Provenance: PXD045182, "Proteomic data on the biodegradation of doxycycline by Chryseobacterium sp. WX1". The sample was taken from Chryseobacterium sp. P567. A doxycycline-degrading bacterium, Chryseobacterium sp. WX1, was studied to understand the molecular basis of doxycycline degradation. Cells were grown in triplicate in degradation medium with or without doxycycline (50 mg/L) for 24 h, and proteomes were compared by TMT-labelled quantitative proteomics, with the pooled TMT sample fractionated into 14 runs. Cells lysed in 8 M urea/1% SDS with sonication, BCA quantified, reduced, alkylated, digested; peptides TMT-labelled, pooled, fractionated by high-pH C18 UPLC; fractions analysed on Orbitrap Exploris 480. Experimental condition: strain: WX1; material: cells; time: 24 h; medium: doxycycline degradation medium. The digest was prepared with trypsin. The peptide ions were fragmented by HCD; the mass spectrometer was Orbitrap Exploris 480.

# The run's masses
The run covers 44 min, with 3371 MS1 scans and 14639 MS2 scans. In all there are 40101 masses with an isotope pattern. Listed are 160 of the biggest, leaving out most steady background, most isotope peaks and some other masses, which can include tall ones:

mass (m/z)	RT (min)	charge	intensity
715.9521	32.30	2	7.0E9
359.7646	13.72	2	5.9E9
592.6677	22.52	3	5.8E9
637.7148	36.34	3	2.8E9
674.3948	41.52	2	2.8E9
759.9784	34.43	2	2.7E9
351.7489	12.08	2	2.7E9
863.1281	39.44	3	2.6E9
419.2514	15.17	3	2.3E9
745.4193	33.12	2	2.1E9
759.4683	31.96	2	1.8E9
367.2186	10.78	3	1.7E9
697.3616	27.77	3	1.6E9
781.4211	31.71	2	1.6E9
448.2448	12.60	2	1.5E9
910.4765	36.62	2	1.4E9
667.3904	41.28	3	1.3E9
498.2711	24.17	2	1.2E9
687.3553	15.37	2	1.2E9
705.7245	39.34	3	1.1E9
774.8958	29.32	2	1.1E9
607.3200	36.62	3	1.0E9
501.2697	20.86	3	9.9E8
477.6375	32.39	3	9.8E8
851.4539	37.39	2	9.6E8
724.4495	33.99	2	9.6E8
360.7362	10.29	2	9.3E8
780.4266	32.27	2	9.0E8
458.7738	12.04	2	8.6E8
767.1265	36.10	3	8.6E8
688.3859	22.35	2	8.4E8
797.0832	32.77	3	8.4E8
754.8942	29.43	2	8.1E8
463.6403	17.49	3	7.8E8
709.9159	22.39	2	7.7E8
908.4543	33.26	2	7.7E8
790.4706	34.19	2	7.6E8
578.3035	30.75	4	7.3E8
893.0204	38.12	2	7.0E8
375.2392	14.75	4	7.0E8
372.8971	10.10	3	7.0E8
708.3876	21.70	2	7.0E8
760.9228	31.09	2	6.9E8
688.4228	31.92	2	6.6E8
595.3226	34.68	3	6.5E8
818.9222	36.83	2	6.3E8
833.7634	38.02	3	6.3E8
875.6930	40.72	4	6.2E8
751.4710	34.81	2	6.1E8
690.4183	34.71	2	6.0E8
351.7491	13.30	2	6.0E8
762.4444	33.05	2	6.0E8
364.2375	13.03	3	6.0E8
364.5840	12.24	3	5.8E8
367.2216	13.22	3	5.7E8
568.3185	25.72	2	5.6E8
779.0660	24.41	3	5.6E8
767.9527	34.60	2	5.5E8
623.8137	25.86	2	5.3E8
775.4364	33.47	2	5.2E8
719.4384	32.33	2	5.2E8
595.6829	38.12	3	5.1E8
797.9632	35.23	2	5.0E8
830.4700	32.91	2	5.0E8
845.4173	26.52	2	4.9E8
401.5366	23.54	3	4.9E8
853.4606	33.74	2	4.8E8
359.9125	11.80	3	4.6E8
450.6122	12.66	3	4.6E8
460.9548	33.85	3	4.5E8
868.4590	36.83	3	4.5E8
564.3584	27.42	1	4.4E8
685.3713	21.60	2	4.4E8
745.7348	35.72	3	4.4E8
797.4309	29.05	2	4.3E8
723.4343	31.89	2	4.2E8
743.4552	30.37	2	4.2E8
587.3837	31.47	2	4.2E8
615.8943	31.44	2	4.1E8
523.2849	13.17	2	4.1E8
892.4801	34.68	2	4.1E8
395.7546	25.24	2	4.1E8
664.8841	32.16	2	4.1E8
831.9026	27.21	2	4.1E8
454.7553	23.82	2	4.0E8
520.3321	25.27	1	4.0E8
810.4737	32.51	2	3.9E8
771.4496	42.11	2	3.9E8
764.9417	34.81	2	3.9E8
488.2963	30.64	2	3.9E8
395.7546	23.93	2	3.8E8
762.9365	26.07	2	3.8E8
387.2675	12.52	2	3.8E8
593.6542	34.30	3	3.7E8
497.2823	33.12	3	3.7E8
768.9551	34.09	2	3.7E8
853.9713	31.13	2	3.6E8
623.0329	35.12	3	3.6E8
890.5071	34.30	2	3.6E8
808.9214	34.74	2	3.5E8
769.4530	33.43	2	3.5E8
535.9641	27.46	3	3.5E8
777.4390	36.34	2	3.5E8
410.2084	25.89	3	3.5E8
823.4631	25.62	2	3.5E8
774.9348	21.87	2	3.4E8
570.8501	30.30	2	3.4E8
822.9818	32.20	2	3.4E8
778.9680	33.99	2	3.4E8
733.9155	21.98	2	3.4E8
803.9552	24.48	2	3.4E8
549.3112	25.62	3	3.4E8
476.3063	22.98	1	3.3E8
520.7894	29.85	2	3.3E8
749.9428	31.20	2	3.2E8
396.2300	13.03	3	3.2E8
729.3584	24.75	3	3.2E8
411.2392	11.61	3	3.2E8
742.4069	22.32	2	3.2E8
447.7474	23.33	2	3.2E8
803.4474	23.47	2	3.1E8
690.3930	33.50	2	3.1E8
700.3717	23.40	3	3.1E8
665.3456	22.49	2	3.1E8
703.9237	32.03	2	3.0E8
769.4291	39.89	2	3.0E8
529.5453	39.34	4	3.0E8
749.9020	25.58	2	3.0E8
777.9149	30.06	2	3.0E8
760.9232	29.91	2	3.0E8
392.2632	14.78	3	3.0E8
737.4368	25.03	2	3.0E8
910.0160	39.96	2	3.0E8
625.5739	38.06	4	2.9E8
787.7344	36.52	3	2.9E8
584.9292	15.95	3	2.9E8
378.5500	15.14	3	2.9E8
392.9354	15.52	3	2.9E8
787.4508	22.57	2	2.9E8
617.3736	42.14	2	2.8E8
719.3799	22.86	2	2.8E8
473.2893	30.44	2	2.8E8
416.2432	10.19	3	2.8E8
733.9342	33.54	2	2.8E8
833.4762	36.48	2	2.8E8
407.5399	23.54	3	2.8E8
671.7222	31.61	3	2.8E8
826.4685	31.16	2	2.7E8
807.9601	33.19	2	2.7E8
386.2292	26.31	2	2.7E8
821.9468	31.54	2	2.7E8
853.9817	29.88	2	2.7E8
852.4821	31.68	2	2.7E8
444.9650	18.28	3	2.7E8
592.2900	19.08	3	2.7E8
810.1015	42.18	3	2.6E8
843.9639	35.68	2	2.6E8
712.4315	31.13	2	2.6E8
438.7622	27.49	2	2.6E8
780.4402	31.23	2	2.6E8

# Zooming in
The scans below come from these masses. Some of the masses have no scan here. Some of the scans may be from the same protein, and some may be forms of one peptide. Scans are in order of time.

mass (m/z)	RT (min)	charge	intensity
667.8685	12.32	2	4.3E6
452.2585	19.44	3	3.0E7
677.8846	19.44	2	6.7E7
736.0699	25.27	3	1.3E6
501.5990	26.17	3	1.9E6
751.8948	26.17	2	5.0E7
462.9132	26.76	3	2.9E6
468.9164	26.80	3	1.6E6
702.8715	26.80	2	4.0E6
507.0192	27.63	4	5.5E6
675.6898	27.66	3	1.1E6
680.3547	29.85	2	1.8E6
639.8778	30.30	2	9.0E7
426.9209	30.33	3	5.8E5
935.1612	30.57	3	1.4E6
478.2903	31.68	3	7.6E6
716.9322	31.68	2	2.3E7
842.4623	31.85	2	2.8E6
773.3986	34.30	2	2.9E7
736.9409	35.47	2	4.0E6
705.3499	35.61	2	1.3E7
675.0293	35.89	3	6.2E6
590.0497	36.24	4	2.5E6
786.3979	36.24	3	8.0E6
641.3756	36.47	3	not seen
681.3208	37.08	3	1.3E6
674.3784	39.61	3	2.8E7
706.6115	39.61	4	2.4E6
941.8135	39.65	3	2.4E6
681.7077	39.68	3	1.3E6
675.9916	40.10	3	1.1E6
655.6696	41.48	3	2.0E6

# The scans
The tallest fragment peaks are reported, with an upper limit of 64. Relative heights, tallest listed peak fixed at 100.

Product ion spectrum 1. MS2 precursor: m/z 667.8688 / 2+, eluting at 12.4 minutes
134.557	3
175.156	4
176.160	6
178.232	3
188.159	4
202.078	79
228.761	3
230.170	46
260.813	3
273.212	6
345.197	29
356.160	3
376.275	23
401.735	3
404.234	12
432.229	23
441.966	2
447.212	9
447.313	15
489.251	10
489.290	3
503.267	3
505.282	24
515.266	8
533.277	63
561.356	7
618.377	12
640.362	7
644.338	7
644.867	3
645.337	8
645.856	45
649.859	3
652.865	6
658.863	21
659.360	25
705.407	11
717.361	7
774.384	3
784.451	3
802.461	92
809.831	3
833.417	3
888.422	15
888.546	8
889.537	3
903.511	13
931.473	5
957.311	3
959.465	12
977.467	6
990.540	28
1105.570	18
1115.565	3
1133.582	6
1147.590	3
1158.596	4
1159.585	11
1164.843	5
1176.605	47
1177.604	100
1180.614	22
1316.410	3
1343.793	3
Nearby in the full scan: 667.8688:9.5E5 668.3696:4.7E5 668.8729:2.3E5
Match: [TMT6plex]-DSTPSGNAK[TMT6plex]
How sure: almost certain
Not ruled out: none close
Source protein: Large ribosomal subunit protein uL14 (rplN, A0A1Z3W7C2, Chryseobacterium indologenes)
Peak annotations: 230.170 = whole tag, 345.197 = b1, 356.160 = internal PSGN, 376.275 = y1, 401.735 = y6^2+, 404.234 = a2, 432.229 = b2, 447.313 = y2, 505.282 = a3, 515.266 = b3-H2O, 533.277 = b3, 561.356 = y3, 618.377 = y4, 658.863 = precursor-H2O^2+, 659.360 = precursor-NH3^2+, 705.407 = y5, 717.361 = b5, 774.384 = b6, 784.451 = y6-H2O, 802.461 = y6, 888.422 = b7, 903.511 = y7, 931.473 = a8, 959.465 = b8, 990.540 = y8

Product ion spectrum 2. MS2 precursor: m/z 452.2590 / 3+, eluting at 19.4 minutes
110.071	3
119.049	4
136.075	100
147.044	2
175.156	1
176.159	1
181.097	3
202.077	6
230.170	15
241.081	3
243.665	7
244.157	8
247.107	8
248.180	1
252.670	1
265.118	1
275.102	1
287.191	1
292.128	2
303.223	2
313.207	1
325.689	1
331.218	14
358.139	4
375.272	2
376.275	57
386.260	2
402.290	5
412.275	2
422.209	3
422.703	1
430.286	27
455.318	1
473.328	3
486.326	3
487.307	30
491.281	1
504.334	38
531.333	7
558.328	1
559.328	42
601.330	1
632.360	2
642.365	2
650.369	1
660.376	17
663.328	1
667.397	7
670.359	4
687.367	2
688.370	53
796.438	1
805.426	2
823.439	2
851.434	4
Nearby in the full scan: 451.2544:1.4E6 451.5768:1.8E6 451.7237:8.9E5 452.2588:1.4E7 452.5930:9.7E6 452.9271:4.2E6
Match: [TMT6plex]-TVEEYQK[TMT6plex]
How sure: almost certain
Not ruled out: none close
Source protein: Coproporphyrinogen-III oxidase (AOB46_05760, A0A0N0IXN5, Chryseobacterium indologenes)
Peak annotations: 136.075 = Imm-Y, 230.170 = whole tag, 244.157 = y2-NH3^2+, 252.670 = y2^2+, 292.128 = internal YQ, 303.223 = a1, 325.689 = y3-NH3^2+, 331.218 = b1, 376.275 = y1, 402.290 = a2, 412.275 = b2-H2O, 430.286 = b2, 486.326 = y2-H2O, 487.307 = y2-NH3, 504.334 = y2, 531.333 = a3, 559.328 = b3, 650.369 = y3-NH3, 660.376 = a4, 667.397 = y3, 670.359 = b4-H2O, 688.370 = b4, 796.438 = y4, 823.439 = a5, 851.434 = b5

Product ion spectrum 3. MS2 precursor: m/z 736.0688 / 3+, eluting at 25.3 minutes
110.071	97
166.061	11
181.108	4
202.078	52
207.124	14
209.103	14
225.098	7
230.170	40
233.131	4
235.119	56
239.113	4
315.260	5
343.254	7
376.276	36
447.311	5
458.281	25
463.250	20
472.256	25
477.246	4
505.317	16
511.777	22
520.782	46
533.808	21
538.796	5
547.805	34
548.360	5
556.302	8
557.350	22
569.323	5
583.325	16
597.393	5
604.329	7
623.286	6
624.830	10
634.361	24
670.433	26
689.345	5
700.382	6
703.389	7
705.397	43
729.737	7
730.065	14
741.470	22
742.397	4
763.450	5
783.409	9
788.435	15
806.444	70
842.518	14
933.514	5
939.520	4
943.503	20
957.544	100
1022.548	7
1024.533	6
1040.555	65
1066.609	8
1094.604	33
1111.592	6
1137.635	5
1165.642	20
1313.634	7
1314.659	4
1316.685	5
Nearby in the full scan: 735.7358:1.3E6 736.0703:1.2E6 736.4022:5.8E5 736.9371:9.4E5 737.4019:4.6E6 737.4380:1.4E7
Match: [TMT6plex]-IDVIATDHAPHTAEEK[TMT6plex] at M+1
How sure: almost certain
Not ruled out: none close
Source protein: Dihydroorotase (EU348_19890, A0A411DSK7, Chryseobacterium indologenes)
Peak annotations: 110.071 = Imm-H, 181.108 = internal HA-CO, 207.124 = internal PH-CO, 209.103 = internal HA, 230.170 = whole tag, 235.119 = internal PH, 239.113 = internal HT, 315.260 = a1, 343.254 = b1, 376.276 = y1, 458.281 = b2, 463.250 = y6-H2O^2+, 472.256 = y6^2+, 505.317 = y2, 511.777 = y7-H2O^2+, 520.782 = y7^2+, 538.796 = b8-H2O^2+, 547.805 = b8^2+, 556.302 = y8^2+, 557.350 = b3, 583.325 = b9^2+, 624.830 = y9^2+, 634.361 = y3, 670.433 = b4, 700.382 = b11^2+, 705.397 = y4, 729.737 = precursor-H2O^3+, 730.065 = precursor-NH3^3+, 741.470 = b5, 788.435 = y5-H2O, 806.444 = y5, 842.518 = b6, 943.503 = y6, 957.544 = b7, 1022.548 = y7-H2O, 1040.555 = y7, 1066.609 = a8, 1094.604 = b8, 1111.592 = y8, 1165.642 = b9

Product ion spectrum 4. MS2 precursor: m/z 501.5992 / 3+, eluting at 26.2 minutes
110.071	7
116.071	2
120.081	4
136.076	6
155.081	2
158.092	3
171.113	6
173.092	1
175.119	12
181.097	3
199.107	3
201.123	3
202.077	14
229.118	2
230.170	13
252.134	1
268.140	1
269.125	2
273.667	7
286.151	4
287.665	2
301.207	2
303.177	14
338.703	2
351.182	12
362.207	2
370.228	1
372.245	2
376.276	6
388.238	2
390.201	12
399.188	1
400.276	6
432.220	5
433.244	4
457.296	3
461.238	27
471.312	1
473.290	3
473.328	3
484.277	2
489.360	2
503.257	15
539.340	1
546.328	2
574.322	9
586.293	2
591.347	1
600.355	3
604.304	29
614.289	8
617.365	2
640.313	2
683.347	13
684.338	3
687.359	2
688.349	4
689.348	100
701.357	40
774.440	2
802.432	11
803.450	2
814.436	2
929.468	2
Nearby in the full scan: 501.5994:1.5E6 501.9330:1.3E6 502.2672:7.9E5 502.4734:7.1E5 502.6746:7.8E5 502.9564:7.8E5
Match: [TMT6plex]-C[Carbamidomethyl]AIDLPTAEQR
How sure: almost certain
Not ruled out: none close
Source protein: L-lysine-epsilon aminotransferase (EU348_22120, A0A411DTT3, Chryseobacterium indologenes)
Peak annotations: 155.081 = internal TA-H2O, 158.092 = y1-NH3, 171.113 = internal PT-CO, 173.092 = internal TA, 175.119 = y1, 181.097 = internal PT-H2O, 199.107 = internal PT, 201.123 = internal ID-CO, 229.118 = internal ID, 230.170 = whole tag, 252.134 = y4^2+, 286.151 = y2-NH3, 303.177 = y2, 351.182 = y6^2+, 362.207 = a1, 390.201 = b1, 399.188 = internal PTAE, 432.220 = y3, 433.244 = a2, 461.238 = b2, 503.257 = y4, 546.328 = a3, 574.322 = b3, 586.293 = y5-H2O, 604.304 = y5, 683.347 = y6-H2O, 689.348 = b4, 701.357 = y6, 774.440 = a5, 802.432 = b5, 814.436 = y7, 929.468 = y8

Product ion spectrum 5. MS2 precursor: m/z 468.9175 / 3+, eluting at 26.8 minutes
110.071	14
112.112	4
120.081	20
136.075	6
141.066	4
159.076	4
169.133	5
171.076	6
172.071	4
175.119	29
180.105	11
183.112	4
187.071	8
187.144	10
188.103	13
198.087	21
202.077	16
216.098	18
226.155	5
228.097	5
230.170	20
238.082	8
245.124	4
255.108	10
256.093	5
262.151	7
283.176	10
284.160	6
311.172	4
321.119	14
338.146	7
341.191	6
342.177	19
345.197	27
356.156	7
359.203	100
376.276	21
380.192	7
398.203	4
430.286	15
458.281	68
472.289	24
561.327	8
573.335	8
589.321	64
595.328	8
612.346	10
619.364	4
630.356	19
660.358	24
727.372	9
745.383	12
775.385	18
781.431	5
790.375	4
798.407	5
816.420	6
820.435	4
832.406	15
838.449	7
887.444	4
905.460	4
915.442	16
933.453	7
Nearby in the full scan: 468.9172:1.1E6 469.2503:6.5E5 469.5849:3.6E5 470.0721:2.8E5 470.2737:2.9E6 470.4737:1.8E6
Match: [TMT6plex]-DLMADGTIPSR
How sure: almost certain
Not ruled out: none close
Source protein: Probable potassium transport system protein Kup (kup, A0A411DJY2, Chryseobacterium indologenes)
Peak annotations: 141.066 = internal GT-H2O, 159.076 = internal GT, 175.119 = y1, 180.105 = y3^2+, 187.071 = internal AD, 230.170 = whole tag, 245.124 = y2-NH3, 262.151 = y2, 341.191 = y3-H2O, 342.177 = y3-NH3, 345.197 = b1, 359.203 = y3, 430.286 = a2, 458.281 = b2, 472.289 = y4, 561.327 = a3, 573.335 = y5, 589.321 = b3, 612.346 = y6-H2O, 630.356 = y6, 660.358 = b4, 727.372 = y7-H2O, 745.383 = y7, 775.385 = b5, 798.407 = y8-H2O, 816.420 = y8, 832.406 = b6, 905.460 = a7, 915.442 = b7-H2O, 933.453 = b7

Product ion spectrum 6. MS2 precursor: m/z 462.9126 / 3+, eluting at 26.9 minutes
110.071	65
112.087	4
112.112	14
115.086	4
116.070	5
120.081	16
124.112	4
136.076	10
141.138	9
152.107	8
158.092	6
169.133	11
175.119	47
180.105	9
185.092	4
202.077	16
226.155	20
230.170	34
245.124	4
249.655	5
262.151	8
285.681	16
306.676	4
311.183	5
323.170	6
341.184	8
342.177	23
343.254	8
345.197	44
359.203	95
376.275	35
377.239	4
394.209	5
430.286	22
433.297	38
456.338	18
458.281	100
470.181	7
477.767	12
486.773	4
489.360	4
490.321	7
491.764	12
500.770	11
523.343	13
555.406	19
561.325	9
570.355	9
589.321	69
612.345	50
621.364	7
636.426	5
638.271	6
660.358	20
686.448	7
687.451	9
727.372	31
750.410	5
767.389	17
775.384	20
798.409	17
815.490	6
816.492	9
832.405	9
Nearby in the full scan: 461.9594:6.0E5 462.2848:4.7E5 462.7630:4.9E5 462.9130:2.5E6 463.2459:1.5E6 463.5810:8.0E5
Relative to scan 5, this peptide measures about 18.01 Da lighter. Recurring here: that scan's b3, b4, b5, b6, y1, y2, y3 and y3^2+. Moved by the same mass: scan 5's y6 to 612.345, y7 to 727.372, y8 to 798.409.
Match: [TMT6plex]-DLMADGT[Dehydrated]IPSR
How sure: highly likely
Not ruled out: none close
Source protein: Probable potassium transport system protein Kup (kup, A0A411DJY2, Chryseobacterium indologenes)
Peak annotations: 112.087 = Imm-R-NH3, 158.092 = y1-NH3, 175.119 = y1, 180.105 = y3^2+, 185.092 = internal PS, 230.170 = whole tag, 245.124 = y2-NH3, 262.151 = y2, 306.676 = y6^2+, 342.177 = y3-NH3, 345.197 = b1, 359.203 = y3, 430.286 = a2, 458.281 = b2, 561.325 = a3, 589.321 = b3, 612.345 = y6, 660.358 = b4, 727.372 = y7, 775.384 = b5, 798.409 = y8, 832.405 = b6

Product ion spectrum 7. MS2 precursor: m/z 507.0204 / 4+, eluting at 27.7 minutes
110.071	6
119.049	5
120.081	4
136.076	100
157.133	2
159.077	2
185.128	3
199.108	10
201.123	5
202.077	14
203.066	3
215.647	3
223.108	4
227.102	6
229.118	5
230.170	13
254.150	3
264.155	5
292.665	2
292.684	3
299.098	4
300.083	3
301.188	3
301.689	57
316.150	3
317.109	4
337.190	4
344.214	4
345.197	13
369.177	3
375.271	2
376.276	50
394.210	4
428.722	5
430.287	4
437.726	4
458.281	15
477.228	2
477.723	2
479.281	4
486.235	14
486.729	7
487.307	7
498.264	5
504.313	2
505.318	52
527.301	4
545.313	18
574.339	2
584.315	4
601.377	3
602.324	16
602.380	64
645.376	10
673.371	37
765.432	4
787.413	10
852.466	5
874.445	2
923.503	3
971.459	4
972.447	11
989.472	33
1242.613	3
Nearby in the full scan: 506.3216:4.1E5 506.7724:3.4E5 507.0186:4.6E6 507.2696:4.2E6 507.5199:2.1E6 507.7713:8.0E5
Match: [TMT6plex]-DISGANSDLASYPEK[TMT6plex]
How sure: almost certain
Not ruled out: none close
Source protein: non-specific protein-tyrosine kinase (EU348_12755, A0A411DNQ4, Chryseobacterium indologenes)
Peak annotations: 136.076 = Imm-Y, 157.133 = internal LA-CO, 159.077 = internal AS, 185.128 = internal LA, 199.108 = internal PE-CO, 201.123 = internal IS, 203.066 = internal SD, 227.102 = internal PE, 229.118 = internal DL, 230.170 = whole tag, 292.684 = y3-H2O^2+, 299.098 = internal NSD-H2O, 301.689 = y3^2+, 316.150 = internal SDL, 317.109 = internal NSD, 345.197 = b1, 376.276 = y1, 430.287 = a2, 458.281 = b2, 487.307 = y2-H2O, 505.318 = y2, 527.301 = b3-H2O, 545.313 = b3, 645.376 = a5, 673.371 = b5, 765.432 = y4, 787.413 = b6, 852.466 = y5, 874.445 = b7, 923.503 = y6, 971.459 = b8-H2O, 972.447 = b8-NH3, 989.472 = b8, 1242.613 = b11-H2O

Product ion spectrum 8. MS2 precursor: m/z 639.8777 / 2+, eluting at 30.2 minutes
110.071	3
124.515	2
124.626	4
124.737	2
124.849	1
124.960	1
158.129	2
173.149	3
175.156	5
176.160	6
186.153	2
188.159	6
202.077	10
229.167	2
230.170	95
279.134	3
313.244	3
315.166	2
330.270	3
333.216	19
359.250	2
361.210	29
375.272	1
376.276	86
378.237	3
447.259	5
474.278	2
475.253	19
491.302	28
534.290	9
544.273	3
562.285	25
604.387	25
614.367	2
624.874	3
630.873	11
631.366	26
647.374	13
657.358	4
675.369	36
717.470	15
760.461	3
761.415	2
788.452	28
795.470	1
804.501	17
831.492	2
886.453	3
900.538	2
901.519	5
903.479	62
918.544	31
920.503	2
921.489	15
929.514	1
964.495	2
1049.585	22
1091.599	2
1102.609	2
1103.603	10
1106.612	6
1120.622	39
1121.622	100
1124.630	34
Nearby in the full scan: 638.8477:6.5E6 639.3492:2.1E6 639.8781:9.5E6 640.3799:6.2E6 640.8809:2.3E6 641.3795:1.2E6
Match: [TMT6plex]-MNSLIDK[TMT6plex]
How sure: almost certain
Not ruled out: none close
Source protein: Coproporphyrinogen-III oxidase (AOB46_05760, A0A0N0IXN5, Chryseobacterium indologenes)
Peak annotations: 230.170 = whole tag, 315.166 = internal NSL, 333.216 = a1, 359.250 = y1-NH3, 361.210 = b1, 376.276 = y1, 447.259 = a2, 474.278 = y2-NH3, 475.253 = b2, 491.302 = y2, 534.290 = a3, 544.273 = b3-H2O, 562.285 = b3, 604.387 = y3, 630.873 = precursor-H2O^2+, 631.366 = precursor-NH3^2+, 647.374 = a4, 657.358 = b4-H2O, 675.369 = b4, 717.470 = y4, 760.461 = a5, 788.452 = b5, 804.501 = y5, 886.453 = b6-NH3, 900.538 = y6-H2O, 901.519 = y6-NH3, 903.479 = b6, 918.544 = y6

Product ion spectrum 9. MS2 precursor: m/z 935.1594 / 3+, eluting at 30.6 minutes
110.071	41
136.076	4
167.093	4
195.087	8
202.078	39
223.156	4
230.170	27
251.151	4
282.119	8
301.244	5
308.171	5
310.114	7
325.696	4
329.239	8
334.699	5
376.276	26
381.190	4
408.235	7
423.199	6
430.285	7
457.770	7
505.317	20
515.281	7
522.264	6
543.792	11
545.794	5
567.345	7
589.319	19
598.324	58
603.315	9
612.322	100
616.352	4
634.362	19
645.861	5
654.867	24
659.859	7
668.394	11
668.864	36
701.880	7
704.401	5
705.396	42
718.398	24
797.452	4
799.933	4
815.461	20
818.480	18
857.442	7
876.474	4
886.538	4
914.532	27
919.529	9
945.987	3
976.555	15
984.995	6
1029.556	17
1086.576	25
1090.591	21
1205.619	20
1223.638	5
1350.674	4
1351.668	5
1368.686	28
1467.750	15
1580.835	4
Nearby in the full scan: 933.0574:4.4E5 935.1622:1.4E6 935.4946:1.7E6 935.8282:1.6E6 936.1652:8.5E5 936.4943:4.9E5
Match: [TMT6plex]-VTHTFVN[Deamidated]GHLVYDNGTIAEEK[TMT6plex]
How sure: almost certain
Not ruled out: none close
Source protein: Dihydroorotase (EU348_19890, A0A411DSK7, Chryseobacterium indologenes)
Peak annotations: 110.071 = Imm-H, 136.076 = Imm-Y, 167.093 = internal GH-CO, 195.087 = internal GH, 223.156 = internal HL-CO, 230.170 = whole tag, 251.151 = internal HL, 301.244 = a1, 308.171 = internal GHL, 310.114 = internal N[Deamidated]GH, 325.696 = b4-H2O^2+, 329.239 = b1, 334.699 = b4^2+, 376.276 = y1, 408.235 = b5^2+, 423.199 = internal N[Deamidated]GHL, 430.285 = b2, 457.770 = b6^2+, 505.317 = y2, 515.281 = b7^2+, 543.792 = b8^2+, 567.345 = b3, 603.315 = y9^2+, 612.322 = b9^2+, 616.352 = y3-H2O, 634.362 = y3, 659.859 = b10-H2O^2+, 668.394 = b4, 668.864 = b10^2+, 705.396 = y4, 718.398 = b11^2+, 797.452 = b5-H2O, 799.933 = b12^2+, 815.461 = b5, 818.480 = y5, 857.442 = b13^2+, 886.538 = a6, 914.532 = b6, 919.529 = y6, 976.555 = y7, 1029.556 = b7, 1086.576 = b8, 1090.591 = y8, 1205.619 = y9, 1223.638 = b9, 1350.674 = y10-H2O, 1351.668 = y10-NH3, 1368.686 = y10, 1467.750 = y11, 1580.835 = y12

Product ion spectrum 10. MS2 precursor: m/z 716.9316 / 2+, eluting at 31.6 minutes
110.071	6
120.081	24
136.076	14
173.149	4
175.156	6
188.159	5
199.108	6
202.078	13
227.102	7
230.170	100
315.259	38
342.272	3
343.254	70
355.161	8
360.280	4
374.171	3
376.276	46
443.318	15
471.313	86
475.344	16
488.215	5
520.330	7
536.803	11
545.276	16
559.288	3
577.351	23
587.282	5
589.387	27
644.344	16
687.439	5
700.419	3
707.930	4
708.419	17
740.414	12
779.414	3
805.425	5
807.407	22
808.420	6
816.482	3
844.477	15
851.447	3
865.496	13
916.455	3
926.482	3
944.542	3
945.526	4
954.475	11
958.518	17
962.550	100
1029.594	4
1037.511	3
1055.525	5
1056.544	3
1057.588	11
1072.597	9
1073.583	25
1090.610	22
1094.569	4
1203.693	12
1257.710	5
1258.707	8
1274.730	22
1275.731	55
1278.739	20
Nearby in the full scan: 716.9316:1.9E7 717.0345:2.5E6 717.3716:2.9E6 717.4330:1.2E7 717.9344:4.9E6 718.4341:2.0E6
Match: [TMT6plex]-IQPFENVK[TMT6plex]
How sure: highly likely
Not ruled out: none close
Source protein: Coproporphyrinogen-III oxidase (AOB46_05760, A0A0N0IXN5, Chryseobacterium indologenes)
Peak annotations: 120.081 = Imm-F, 230.170 = whole tag, 315.259 = a1, 343.254 = b1, 374.171 = internal PFE, 376.276 = y1, 443.318 = a2, 471.313 = b2, 475.344 = y2, 488.215 = internal PFEN, 536.803 = y7-H2O^2+, 587.282 = internal PFENV, 589.387 = y3, 700.419 = y4-H2O, 707.930 = precursor-H2O^2+, 708.419 = precursor-NH3^2+, 816.482 = a5, 844.477 = b5, 865.496 = y5, 944.542 = y6-H2O, 945.526 = y6-NH3, 958.518 = b6, 962.550 = y6, 1029.594 = a7, 1057.588 = b7, 1072.597 = y7-H2O, 1073.583 = y7-NH3, 1090.610 = y7
Further peaks fit a co-eluting peptide: [TMT6plex]-AEDVYFTPEQYGGSK[TMT6plex] [z=3] - 520.330 = y3, 545.276 = b3, 577.351 = y4, 644.344 = b4, 740.414 = y5, 807.407 = b5, 954.475 = b6, 1055.525 = b7, 1094.569 = y8

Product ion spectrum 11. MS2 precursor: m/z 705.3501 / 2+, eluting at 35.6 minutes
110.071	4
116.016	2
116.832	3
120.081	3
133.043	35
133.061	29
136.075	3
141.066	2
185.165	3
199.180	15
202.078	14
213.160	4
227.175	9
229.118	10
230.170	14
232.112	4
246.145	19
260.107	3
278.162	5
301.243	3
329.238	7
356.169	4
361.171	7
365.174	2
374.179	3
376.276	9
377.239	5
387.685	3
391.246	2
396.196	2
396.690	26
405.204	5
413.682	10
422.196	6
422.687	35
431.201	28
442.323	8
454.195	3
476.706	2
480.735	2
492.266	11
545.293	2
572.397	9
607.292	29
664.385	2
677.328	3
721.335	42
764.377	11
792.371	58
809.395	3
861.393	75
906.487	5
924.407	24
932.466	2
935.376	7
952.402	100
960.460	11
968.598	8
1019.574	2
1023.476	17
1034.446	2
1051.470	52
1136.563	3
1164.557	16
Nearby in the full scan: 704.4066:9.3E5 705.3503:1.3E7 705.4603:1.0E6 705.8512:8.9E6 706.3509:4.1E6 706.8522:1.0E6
Match: [TMT6plex]-FDDNAC[Carbamidomethyl]VLLN
How sure: almost certain
Not ruled out: none close
Source protein: Large ribosomal subunit protein uL14 (rplN, A0A1Z3W7C2, Chryseobacterium indologenes)
Peak annotations: 120.081 = Imm-F, 133.043 = Imm-C(cam), 133.061 = y1, 185.165 = internal VL-CO, 199.180 = internal LL-CO, 213.160 = internal VL, 227.175 = internal LL, 229.118 = y2-NH3, 230.170 = whole tag, 232.112 = internal C[Carbamidomethyl]V-CO, 246.145 = y2, 260.107 = internal C[Carbamidomethyl]V, 377.239 = b1, 492.266 = b2, 607.292 = b3, 721.335 = b4, 764.377 = a5, 792.371 = b5, 924.407 = a6, 935.376 = b6-NH3, 952.402 = b6, 1023.476 = a7, 1034.446 = b7-NH3, 1051.470 = b7, 1136.563 = a8, 1164.557 = b8

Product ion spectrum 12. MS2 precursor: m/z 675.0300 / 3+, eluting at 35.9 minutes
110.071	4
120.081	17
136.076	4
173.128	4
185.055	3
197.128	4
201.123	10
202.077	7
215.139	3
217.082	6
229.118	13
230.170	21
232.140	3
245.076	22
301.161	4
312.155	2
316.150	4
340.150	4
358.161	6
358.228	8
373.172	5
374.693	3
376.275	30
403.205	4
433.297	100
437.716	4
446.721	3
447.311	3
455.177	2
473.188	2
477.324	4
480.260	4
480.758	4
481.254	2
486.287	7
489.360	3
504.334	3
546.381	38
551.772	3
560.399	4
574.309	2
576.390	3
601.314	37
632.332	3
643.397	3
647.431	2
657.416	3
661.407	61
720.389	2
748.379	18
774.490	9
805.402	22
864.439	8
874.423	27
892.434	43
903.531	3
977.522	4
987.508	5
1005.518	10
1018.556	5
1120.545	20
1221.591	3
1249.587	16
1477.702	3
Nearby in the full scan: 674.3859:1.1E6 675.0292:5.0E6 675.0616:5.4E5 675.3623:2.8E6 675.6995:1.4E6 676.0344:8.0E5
Match: [TMT6plex]-QQDFGSIDEIDLGK[TMT6plex]
How sure: almost certain
Not ruled out: none close
Source protein: DNA polymerase III subunit alpha (EU348_08410, A0A411DLM8, Chryseobacterium indologenes)
Peak annotations: 120.081 = Imm-F, 173.128 = internal SI-CO, 201.123 = internal SI, 217.082 = internal DE-CO, 229.118 = internal ID, 230.170 = whole tag, 245.076 = internal DE, 316.150 = internal SID, 340.150 = internal IDE-H2O, 358.161 = internal IDE, 358.228 = b1, 373.172 = internal GSID, 376.275 = y1, 433.297 = y2, 473.188 = internal DEID, 486.287 = b2, 546.381 = y3, 601.314 = b3, 643.397 = y4-H2O, 661.407 = y4, 720.389 = a4, 748.379 = b4, 774.490 = y5, 805.402 = b5, 864.439 = a6, 874.423 = b6-H2O, 892.434 = b6, 903.531 = y6, 977.522 = a7, 987.508 = b7-H2O, 1005.518 = b7, 1018.556 = y7, 1120.545 = b8, 1221.591 = a9, 1249.587 = b9, 1477.702 = b11

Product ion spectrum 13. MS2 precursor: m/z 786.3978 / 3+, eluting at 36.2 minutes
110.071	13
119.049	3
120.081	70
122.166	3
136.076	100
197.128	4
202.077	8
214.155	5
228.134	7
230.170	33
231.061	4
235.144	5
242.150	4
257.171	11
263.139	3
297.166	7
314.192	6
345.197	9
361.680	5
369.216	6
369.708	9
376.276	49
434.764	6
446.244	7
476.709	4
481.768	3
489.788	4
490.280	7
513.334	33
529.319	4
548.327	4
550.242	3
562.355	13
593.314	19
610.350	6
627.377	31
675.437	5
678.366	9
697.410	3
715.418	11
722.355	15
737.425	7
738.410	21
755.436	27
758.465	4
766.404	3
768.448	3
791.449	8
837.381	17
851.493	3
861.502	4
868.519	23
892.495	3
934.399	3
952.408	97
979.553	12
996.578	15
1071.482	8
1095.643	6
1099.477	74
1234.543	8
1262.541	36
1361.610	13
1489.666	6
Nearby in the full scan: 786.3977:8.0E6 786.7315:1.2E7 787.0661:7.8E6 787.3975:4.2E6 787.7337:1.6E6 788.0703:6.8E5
Match: [TMT6plex]-DTFEDDFYVQIQNHK[TMT6plex]
How sure: almost certain
Not ruled out: none close
Source protein: DNA polymerase III subunit alpha (EU348_08410, A0A411DLM8, Chryseobacterium indologenes)
Peak annotations: 110.071 = Imm-H, 120.081 = Imm-F, 136.076 = Imm-Y, 214.155 = internal QI-CO, 228.134 = internal VQ, 230.170 = whole tag, 231.061 = internal DD, 235.144 = internal YV-CO, 242.150 = internal QI, 257.171 = y2^2+, 263.139 = internal YV, 314.192 = y3^2+, 345.197 = b1, 369.708 = y4-NH3^2+, 376.276 = y1, 434.764 = y5^2+, 446.244 = b2, 490.280 = y6-NH3^2+, 513.334 = y2, 548.327 = y7^2+, 593.314 = b3, 610.350 = y3-NH3, 627.377 = y3, 722.355 = b4, 737.425 = y4-H2O, 738.410 = y4-NH3, 755.436 = y4, 837.381 = b5, 851.493 = y5-NH3, 868.519 = y5, 934.399 = b6-H2O, 952.408 = b6, 979.553 = y6-NH3, 996.578 = y6, 1071.482 = a7, 1095.643 = y7, 1099.477 = b7, 1234.543 = a8, 1262.541 = b8, 1361.610 = b9, 1489.666 = b10

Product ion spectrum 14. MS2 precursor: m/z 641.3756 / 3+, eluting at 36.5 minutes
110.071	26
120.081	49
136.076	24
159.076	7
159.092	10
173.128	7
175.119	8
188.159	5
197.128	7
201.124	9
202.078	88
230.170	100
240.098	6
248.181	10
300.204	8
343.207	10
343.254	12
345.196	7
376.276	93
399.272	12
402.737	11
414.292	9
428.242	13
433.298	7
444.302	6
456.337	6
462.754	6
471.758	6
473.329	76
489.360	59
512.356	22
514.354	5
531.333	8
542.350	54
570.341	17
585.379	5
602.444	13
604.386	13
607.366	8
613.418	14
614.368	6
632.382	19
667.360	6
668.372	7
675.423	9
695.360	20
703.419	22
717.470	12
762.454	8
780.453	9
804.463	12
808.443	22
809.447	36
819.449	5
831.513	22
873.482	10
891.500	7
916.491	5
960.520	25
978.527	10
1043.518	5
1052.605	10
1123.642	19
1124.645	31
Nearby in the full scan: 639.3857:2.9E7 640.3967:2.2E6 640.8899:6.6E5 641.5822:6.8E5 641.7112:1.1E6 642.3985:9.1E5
Match: [TMT6plex]-STLTATSSINDLIK[TMT6plex]
How sure: almost certain
Not ruled out: none close
Source protein: DNA polymerase III subunit alpha (EU348_08410, A0A411DLM8, Chryseobacterium indologenes)
Peak annotations: 230.170 = whole tag, 376.276 = y1, 489.360 = y2, 531.333 = b3, 602.444 = y3, 604.386 = a4, 614.368 = b4-H2O, 632.382 = b4, 675.423 = a5, 703.419 = b5, 717.470 = y4, 804.463 = b6, 831.513 = y5, 873.482 = b7-H2O, 891.500 = b7, 960.520 = b8-H2O, 978.527 = b8

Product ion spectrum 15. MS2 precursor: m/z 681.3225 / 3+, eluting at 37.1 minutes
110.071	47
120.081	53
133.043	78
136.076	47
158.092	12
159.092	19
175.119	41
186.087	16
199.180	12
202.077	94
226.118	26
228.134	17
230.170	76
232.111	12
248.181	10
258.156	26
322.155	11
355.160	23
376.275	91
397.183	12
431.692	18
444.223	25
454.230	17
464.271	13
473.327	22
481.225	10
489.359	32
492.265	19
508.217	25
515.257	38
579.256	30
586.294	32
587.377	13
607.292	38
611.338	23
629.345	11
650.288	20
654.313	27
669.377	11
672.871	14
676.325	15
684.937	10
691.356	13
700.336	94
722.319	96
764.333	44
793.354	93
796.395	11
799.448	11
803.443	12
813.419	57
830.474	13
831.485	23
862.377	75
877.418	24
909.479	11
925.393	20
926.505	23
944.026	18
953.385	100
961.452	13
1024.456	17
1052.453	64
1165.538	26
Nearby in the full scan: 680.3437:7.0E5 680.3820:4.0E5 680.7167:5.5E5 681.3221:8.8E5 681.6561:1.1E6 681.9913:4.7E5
Match: [TMT6plex]-FDDN[Deamidated]AC[Carbamidomethyl]VLLNAAGEM[Oxidation]R
How sure: almost certain
Not ruled out: none close
Source protein: Large ribosomal subunit protein uL14 (rplN, A0A1Z3W7C2, Chryseobacterium indologenes)
Peak annotations: 120.081 = Imm-F, 133.043 = Imm-C(cam), 158.092 = y1-NH3, 175.119 = y1, 230.170 = whole tag, 258.156 = y2-CH4SO, 322.155 = y2, 444.223 = y4-CH4SO, 464.271 = a2, 492.265 = b2, 508.217 = y4, 515.257 = y5-CH4SO, 579.256 = y5, 586.294 = y6-CH4SO, 607.292 = b3, 650.288 = y6, 700.336 = y7-CH4SO, 722.319 = b4, 764.333 = y7, 793.354 = b5, 813.419 = y8-CH4SO, 877.418 = y8, 925.393 = a6, 926.505 = y9-CH4SO, 953.385 = b6, 1024.456 = a7, 1052.453 = b7, 1165.538 = b8

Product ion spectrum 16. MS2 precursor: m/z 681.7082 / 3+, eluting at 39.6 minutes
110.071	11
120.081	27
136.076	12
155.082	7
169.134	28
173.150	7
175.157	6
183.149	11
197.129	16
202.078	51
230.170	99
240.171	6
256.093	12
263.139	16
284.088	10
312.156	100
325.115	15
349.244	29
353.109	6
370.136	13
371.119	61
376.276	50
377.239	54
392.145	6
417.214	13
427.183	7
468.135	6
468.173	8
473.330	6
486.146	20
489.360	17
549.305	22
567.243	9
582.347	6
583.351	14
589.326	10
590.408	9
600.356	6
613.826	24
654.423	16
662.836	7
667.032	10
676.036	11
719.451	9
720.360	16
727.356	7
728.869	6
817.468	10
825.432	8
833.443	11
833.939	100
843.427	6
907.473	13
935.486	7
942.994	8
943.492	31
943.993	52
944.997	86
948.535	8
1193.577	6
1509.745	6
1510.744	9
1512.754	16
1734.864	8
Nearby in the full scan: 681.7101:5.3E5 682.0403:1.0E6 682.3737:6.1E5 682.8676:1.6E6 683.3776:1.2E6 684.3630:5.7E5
Match: [TMT6plex]-FPITEENLEETIK[TMT6plex] + a sodium ion in place of a proton (+21.982 Da) (site open)
How sure: highly likely
Not ruled out: none close
Source protein: L-lysine-epsilon aminotransferase (EU348_22120, A0A411DTT3, Chryseobacterium indologenes)
Peak annotations: 120.081 = Imm-F, 230.170 = whole tag, 349.244 = a1, 376.276 = y1, 377.239 = b1, 489.360 = y2, 590.408 = y3, 613.826 = y8^2+, 676.036 = precursor-NH3^3+, 719.451 = y4, 720.360 = y10-NH3^2+, 728.869 = y10^2+, 817.468 = b5, 825.432 = y12-NH3^2+, 833.939 = y12^2+

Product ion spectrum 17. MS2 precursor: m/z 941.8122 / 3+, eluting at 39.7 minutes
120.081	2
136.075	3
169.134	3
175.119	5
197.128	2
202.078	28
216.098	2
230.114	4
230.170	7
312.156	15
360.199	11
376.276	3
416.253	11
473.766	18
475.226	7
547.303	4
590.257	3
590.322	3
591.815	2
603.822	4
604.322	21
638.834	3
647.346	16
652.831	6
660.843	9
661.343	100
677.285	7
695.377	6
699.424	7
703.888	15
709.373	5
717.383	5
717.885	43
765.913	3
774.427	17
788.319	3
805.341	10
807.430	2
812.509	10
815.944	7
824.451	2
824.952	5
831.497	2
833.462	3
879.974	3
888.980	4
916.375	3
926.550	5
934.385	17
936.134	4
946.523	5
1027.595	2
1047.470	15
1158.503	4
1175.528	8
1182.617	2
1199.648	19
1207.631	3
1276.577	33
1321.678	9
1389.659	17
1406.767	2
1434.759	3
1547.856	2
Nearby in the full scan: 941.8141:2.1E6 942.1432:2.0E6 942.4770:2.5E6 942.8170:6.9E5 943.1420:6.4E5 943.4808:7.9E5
Match: [TMT6plex]-K[TMT6plex]EN[Deamidated]DFNNIITQLEQSDDNAR
How sure: almost certain
Not ruled out: none close
Source protein: FMN-binding negative transcriptional regulator (EU348_02135, A0A411DI56, Chryseobacterium indologenes)
Peak annotations: 120.081 = Imm-F, 175.119 = y1, 216.098 = internal QS, 230.114 = internal TQ, 230.170 = whole tag, 360.199 = y3, 416.253 = b3^2+, 473.766 = b4^2+, 475.226 = y4, 547.303 = b5^2+, 590.257 = y5, 604.322 = b6^2+, 652.831 = b7-NH3^2+, 661.343 = b7^2+, 677.285 = y6, 709.373 = b8-NH3^2+, 717.885 = b8^2+, 765.913 = b9-NH3^2+, 774.427 = b9^2+, 788.319 = y7-NH3, 805.341 = y7, 815.944 = b10-H2O^2+, 824.952 = b10^2+, 831.497 = b3, 879.974 = b11-H2O^2+, 888.980 = b11^2+, 916.375 = y8-H2O, 934.385 = y8, 936.134 = precursor-NH3^3+, 946.523 = b4, 1047.470 = y9, 1158.503 = y10-NH3, 1175.528 = y10, 1207.631 = b6, 1276.577 = y11, 1321.678 = b7, 1389.659 = y12, 1406.767 = a8, 1434.759 = b8, 1547.856 = b9

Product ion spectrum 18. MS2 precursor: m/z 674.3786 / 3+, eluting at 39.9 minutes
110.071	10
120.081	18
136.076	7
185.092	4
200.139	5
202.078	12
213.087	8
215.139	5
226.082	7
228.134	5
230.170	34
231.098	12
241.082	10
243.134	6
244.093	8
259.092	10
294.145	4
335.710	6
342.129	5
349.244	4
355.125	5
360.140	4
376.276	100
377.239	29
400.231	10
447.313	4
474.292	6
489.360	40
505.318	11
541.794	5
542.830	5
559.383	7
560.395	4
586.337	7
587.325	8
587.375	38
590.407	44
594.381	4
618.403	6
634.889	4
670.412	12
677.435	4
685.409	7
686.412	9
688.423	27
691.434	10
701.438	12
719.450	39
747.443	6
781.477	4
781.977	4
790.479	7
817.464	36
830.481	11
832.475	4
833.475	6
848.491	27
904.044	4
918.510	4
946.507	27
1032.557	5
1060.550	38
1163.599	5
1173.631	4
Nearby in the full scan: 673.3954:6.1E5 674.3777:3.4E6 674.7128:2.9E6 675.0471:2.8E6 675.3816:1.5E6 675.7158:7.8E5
Against scan 16, the neutral mass is about 21.99 Da lighter. The peaks in common include scan 16's b1, b5, y1, y2, y3 and y4.
Match: [TMT6plex]-FPITEENLEETIK[TMT6plex]
How sure: almost certain
Not ruled out: none close
Source protein: L-lysine-epsilon aminotransferase (EU348_22120, A0A411DTT3, Chryseobacterium indologenes)
Peak annotations: 120.081 = Imm-F, 200.139 = internal NL-CO, 213.087 = internal TE-H2O, 215.139 = internal IT, 226.082 = internal EN-H2O, 228.134 = internal NL, 230.170 = whole tag, 231.098 = internal TE, 241.082 = internal EE-H2O, 243.134 = internal LE, 244.093 = internal EN, 259.092 = internal EE, 342.129 = internal TEE-H2O, 349.244 = a1, 360.140 = internal TEE, 376.276 = y1, 377.239 = b1, 474.292 = b2, 489.360 = y2, 559.383 = a3, 587.375 = b3, 590.407 = y3, 670.412 = b4-H2O, 688.423 = b4, 701.438 = y4-H2O, 719.450 = y4, 817.464 = b5, 830.481 = y5-H2O, 848.491 = y5, 918.510 = a6, 946.507 = b6, 1032.557 = a7, 1060.550 = b7, 1173.631 = b8

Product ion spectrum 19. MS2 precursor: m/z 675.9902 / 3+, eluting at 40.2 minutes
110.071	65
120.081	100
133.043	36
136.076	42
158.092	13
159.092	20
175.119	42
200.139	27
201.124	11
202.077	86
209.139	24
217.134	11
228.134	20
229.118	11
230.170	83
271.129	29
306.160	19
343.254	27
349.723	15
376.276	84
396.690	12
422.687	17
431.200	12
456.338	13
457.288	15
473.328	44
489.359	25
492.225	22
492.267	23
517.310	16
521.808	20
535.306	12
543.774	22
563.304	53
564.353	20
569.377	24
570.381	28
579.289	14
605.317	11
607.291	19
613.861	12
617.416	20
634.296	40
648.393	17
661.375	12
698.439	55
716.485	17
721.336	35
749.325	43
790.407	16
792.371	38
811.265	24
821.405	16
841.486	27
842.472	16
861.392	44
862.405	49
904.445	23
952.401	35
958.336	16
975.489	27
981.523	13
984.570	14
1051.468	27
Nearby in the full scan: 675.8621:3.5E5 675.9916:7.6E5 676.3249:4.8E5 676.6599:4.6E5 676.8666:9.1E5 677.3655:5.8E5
Against scan 15, the neutral mass is about 16.00 Da lighter. Shared peaks include that scan's b2, b3 and y1. Shifted by that mass: that scan's y2 to 306.160, y4 to 492.225, y6 to 634.296.
Match: [TMT6plex]-FDDNAC[Carbamidomethyl]VLLN[Deamidated]AAGEMR
How sure: almost certain
Not ruled out: none close
Source protein: Large ribosomal subunit protein uL14 (rplN, A0A1Z3W7C2, Chryseobacterium indologenes)
Peak annotations: 120.081 = Imm-F, 133.043 = Imm-C(cam), 158.092 = y1-NH3, 175.119 = y1, 230.170 = whole tag, 306.160 = y2, 492.225 = y4, 492.267 = b2, 607.291 = b3, 634.296 = y6, 721.336 = b4, 749.325 = y7, 792.371 = b5, 862.405 = y8, 952.401 = b6, 975.489 = y9, 1051.468 = b7

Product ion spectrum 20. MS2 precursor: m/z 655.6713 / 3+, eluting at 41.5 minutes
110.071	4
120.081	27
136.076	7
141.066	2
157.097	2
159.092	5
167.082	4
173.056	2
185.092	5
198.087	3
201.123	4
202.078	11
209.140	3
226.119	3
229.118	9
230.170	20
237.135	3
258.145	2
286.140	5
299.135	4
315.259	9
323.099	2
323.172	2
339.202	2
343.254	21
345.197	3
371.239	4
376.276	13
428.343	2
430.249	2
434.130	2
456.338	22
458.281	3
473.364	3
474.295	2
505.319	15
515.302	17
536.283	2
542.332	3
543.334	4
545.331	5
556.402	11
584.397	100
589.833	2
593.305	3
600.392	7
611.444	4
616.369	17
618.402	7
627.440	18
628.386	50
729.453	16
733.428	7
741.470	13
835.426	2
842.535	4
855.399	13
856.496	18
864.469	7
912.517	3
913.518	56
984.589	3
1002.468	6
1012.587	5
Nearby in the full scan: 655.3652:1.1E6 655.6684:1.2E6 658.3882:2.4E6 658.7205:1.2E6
Match: HVLADGFDFVMDIEK[TMT6plex]
How sure: almost certain
Not ruled out: none close
Source protein: L-lysine-epsilon aminotransferase (EU348_22120, A0A411DTT3, Chryseobacterium indologenes)
Peak annotations: 110.071 = Imm-H, 120.081 = Imm-F, 209.140 = a2, 230.170 = whole tag, 237.135 = b2, 376.276 = y1, 505.319 = y2, 536.283 = b5, 593.305 = b6, 600.392 = y3-H2O, 618.402 = y3, 733.428 = y4, 855.399 = b8, 864.469 = y5, 1002.468 = b9

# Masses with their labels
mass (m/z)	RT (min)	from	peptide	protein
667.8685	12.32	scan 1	[TMT6plex]-DSTPSGNAK[TMT6plex]	rplN
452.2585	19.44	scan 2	[TMT6plex]-TVEEYQK[TMT6plex]	Coproporphyrinogen-III oxidase (A0A0N0IXN5)
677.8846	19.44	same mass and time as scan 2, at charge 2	[TMT6plex]-TVEEYQK[TMT6plex]	Coproporphyrinogen-III oxidase (A0A0N0IXN5)
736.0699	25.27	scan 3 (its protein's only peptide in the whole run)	[TMT6plex]-IDVIATDHAPHTAEEK[TMT6plex] at M+1	Dihydroorotase (A0A411DSK7) (rests on one peptide)
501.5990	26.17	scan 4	[TMT6plex]-C[Carbamidomethyl]AIDLPTAEQR	L-lysine-epsilon aminotransferase (A0A411DTT3)
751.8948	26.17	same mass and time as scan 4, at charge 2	[TMT6plex]-C[Carbamidomethyl]AIDLPTAEQR	L-lysine-epsilon aminotransferase (A0A411DTT3)
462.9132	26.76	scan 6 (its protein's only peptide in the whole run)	[TMT6plex]-DLMADGT[Dehydrated]IPSR	kup (rests on one peptide)
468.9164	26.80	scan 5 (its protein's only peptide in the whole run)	[TMT6plex]-DLMADGTIPSR	kup (rests on one peptide)
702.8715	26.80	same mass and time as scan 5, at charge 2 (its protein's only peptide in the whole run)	[TMT6plex]-DLMADGTIPSR	kup (rests on one peptide)
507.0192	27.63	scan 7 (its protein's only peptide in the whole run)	[TMT6plex]-DISGANSDLASYPEK[TMT6plex]	non-specific protein-tyrosine kinase (A0A411DNQ4) (rests on one peptide)
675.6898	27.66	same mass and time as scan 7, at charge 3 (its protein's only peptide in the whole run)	[TMT6plex]-DISGANSDLASYPEK[TMT6plex]	non-specific protein-tyrosine kinase (A0A411DNQ4) (rests on one peptide)
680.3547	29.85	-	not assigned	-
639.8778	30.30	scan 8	[TMT6plex]-MNSLIDK[TMT6plex]	Coproporphyrinogen-III oxidase (A0A0N0IXN5)
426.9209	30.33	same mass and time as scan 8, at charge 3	[TMT6plex]-MNSLIDK[TMT6plex]	Coproporphyrinogen-III oxidase (A0A0N0IXN5)
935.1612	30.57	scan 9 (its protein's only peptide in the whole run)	[TMT6plex]-VTHTFVN[Deamidated]GHLVYDNGTIAEEK[TMT6plex]	Dihydroorotase (A0A411DSK7) (rests on one peptide)
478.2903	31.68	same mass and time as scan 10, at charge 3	[TMT6plex]-IQPFENVK[TMT6plex]	Coproporphyrinogen-III oxidase (A0A0N0IXN5)
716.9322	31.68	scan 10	[TMT6plex]-IQPFENVK[TMT6plex]	Coproporphyrinogen-III oxidase (A0A0N0IXN5)
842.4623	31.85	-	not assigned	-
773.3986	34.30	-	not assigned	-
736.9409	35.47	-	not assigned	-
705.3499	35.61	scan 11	[TMT6plex]-FDDNAC[Carbamidomethyl]VLLN	rplN
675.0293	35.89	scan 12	[TMT6plex]-QQDFGSIDEIDLGK[TMT6plex]	DNA polymerase III subunit alpha (A0A411DLM8)
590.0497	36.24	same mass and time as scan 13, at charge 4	[TMT6plex]-DTFEDDFYVQIQNHK[TMT6plex]	DNA polymerase III subunit alpha (A0A411DLM8)
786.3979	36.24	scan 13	[TMT6plex]-DTFEDDFYVQIQNHK[TMT6plex]	DNA polymerase III subunit alpha (A0A411DLM8)
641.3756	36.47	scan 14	[TMT6plex]-STLTATSSINDLIK[TMT6plex]	DNA polymerase III subunit alpha (A0A411DLM8)
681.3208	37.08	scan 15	[TMT6plex]-FDDN[Deamidated]AC[Carbamidomethyl]VLLNAAGEM[Oxidation]R	rplN
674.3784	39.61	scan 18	[TMT6plex]-FPITEENLEETIK[TMT6plex]	L-lysine-epsilon aminotransferase (A0A411DTT3)
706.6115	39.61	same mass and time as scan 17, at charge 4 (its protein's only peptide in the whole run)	[TMT6plex]-K[TMT6plex]EN[Deamidated]DFNNIITQLEQSDDNAR	FMN-binding negative transcriptional regulator (A0A411DI56) (rests on one peptide)
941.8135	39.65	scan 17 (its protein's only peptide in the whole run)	[TMT6plex]-K[TMT6plex]EN[Deamidated]DFNNIITQLEQSDDNAR	FMN-binding negative transcriptional regulator (A0A411DI56) (rests on one peptide)
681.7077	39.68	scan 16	[TMT6plex]-FPITEENLEETIK[TMT6plex] with a sodium ion in place of a proton (+21.982 Da) (unlocalised)	L-lysine-epsilon aminotransferase (A0A411DTT3)
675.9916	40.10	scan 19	[TMT6plex]-FDDNAC[Carbamidomethyl]VLLN[Deamidated]AAGEMR	rplN
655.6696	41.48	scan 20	HVLADGFDFVMDIEK[TMT6plex]	L-lysine-epsilon aminotransferase (A0A411DTT3)

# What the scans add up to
- Scans 1, 11, 15 and 19: 3 peptides of Large ribosomal subunit protein uL14 (rplN, A0A1Z3W7C2, Chryseobacterium indologenes). These scans cover residues 45-53 and 79-94 of its 122 residues.
- Scans 2, 8 and 10: 3 peptides of Coproporphyrinogen-III oxidase (AOB46_05760, A0A0N0IXN5, Chryseobacterium indologenes). These scans cover residues 1-7, 184-191 and 342-348 of its 452 residues.
- Scans 3 and 9: 2 peptides of Dihydroorotase (EU348_19890, A0A411DSK7, Chryseobacterium indologenes). These scans cover residues 302-317 and 414-434 of its 445 residues.
- Scans 4, 16, 18 and 20: 3 peptides of L-lysine-epsilon aminotransferase (EU348_22120, A0A411DTT3, Chryseobacterium indologenes). These scans cover residues 19-33, 192-204 and 382-392 of its 441 residues.
- Scans 12, 13 and 14: 3 peptides of DNA polymerase III subunit alpha (EU348_08410, A0A411DLM8, Chryseobacterium indologenes). These scans cover residues 234-247, 258-271 and 443-457 of its 1555 residues.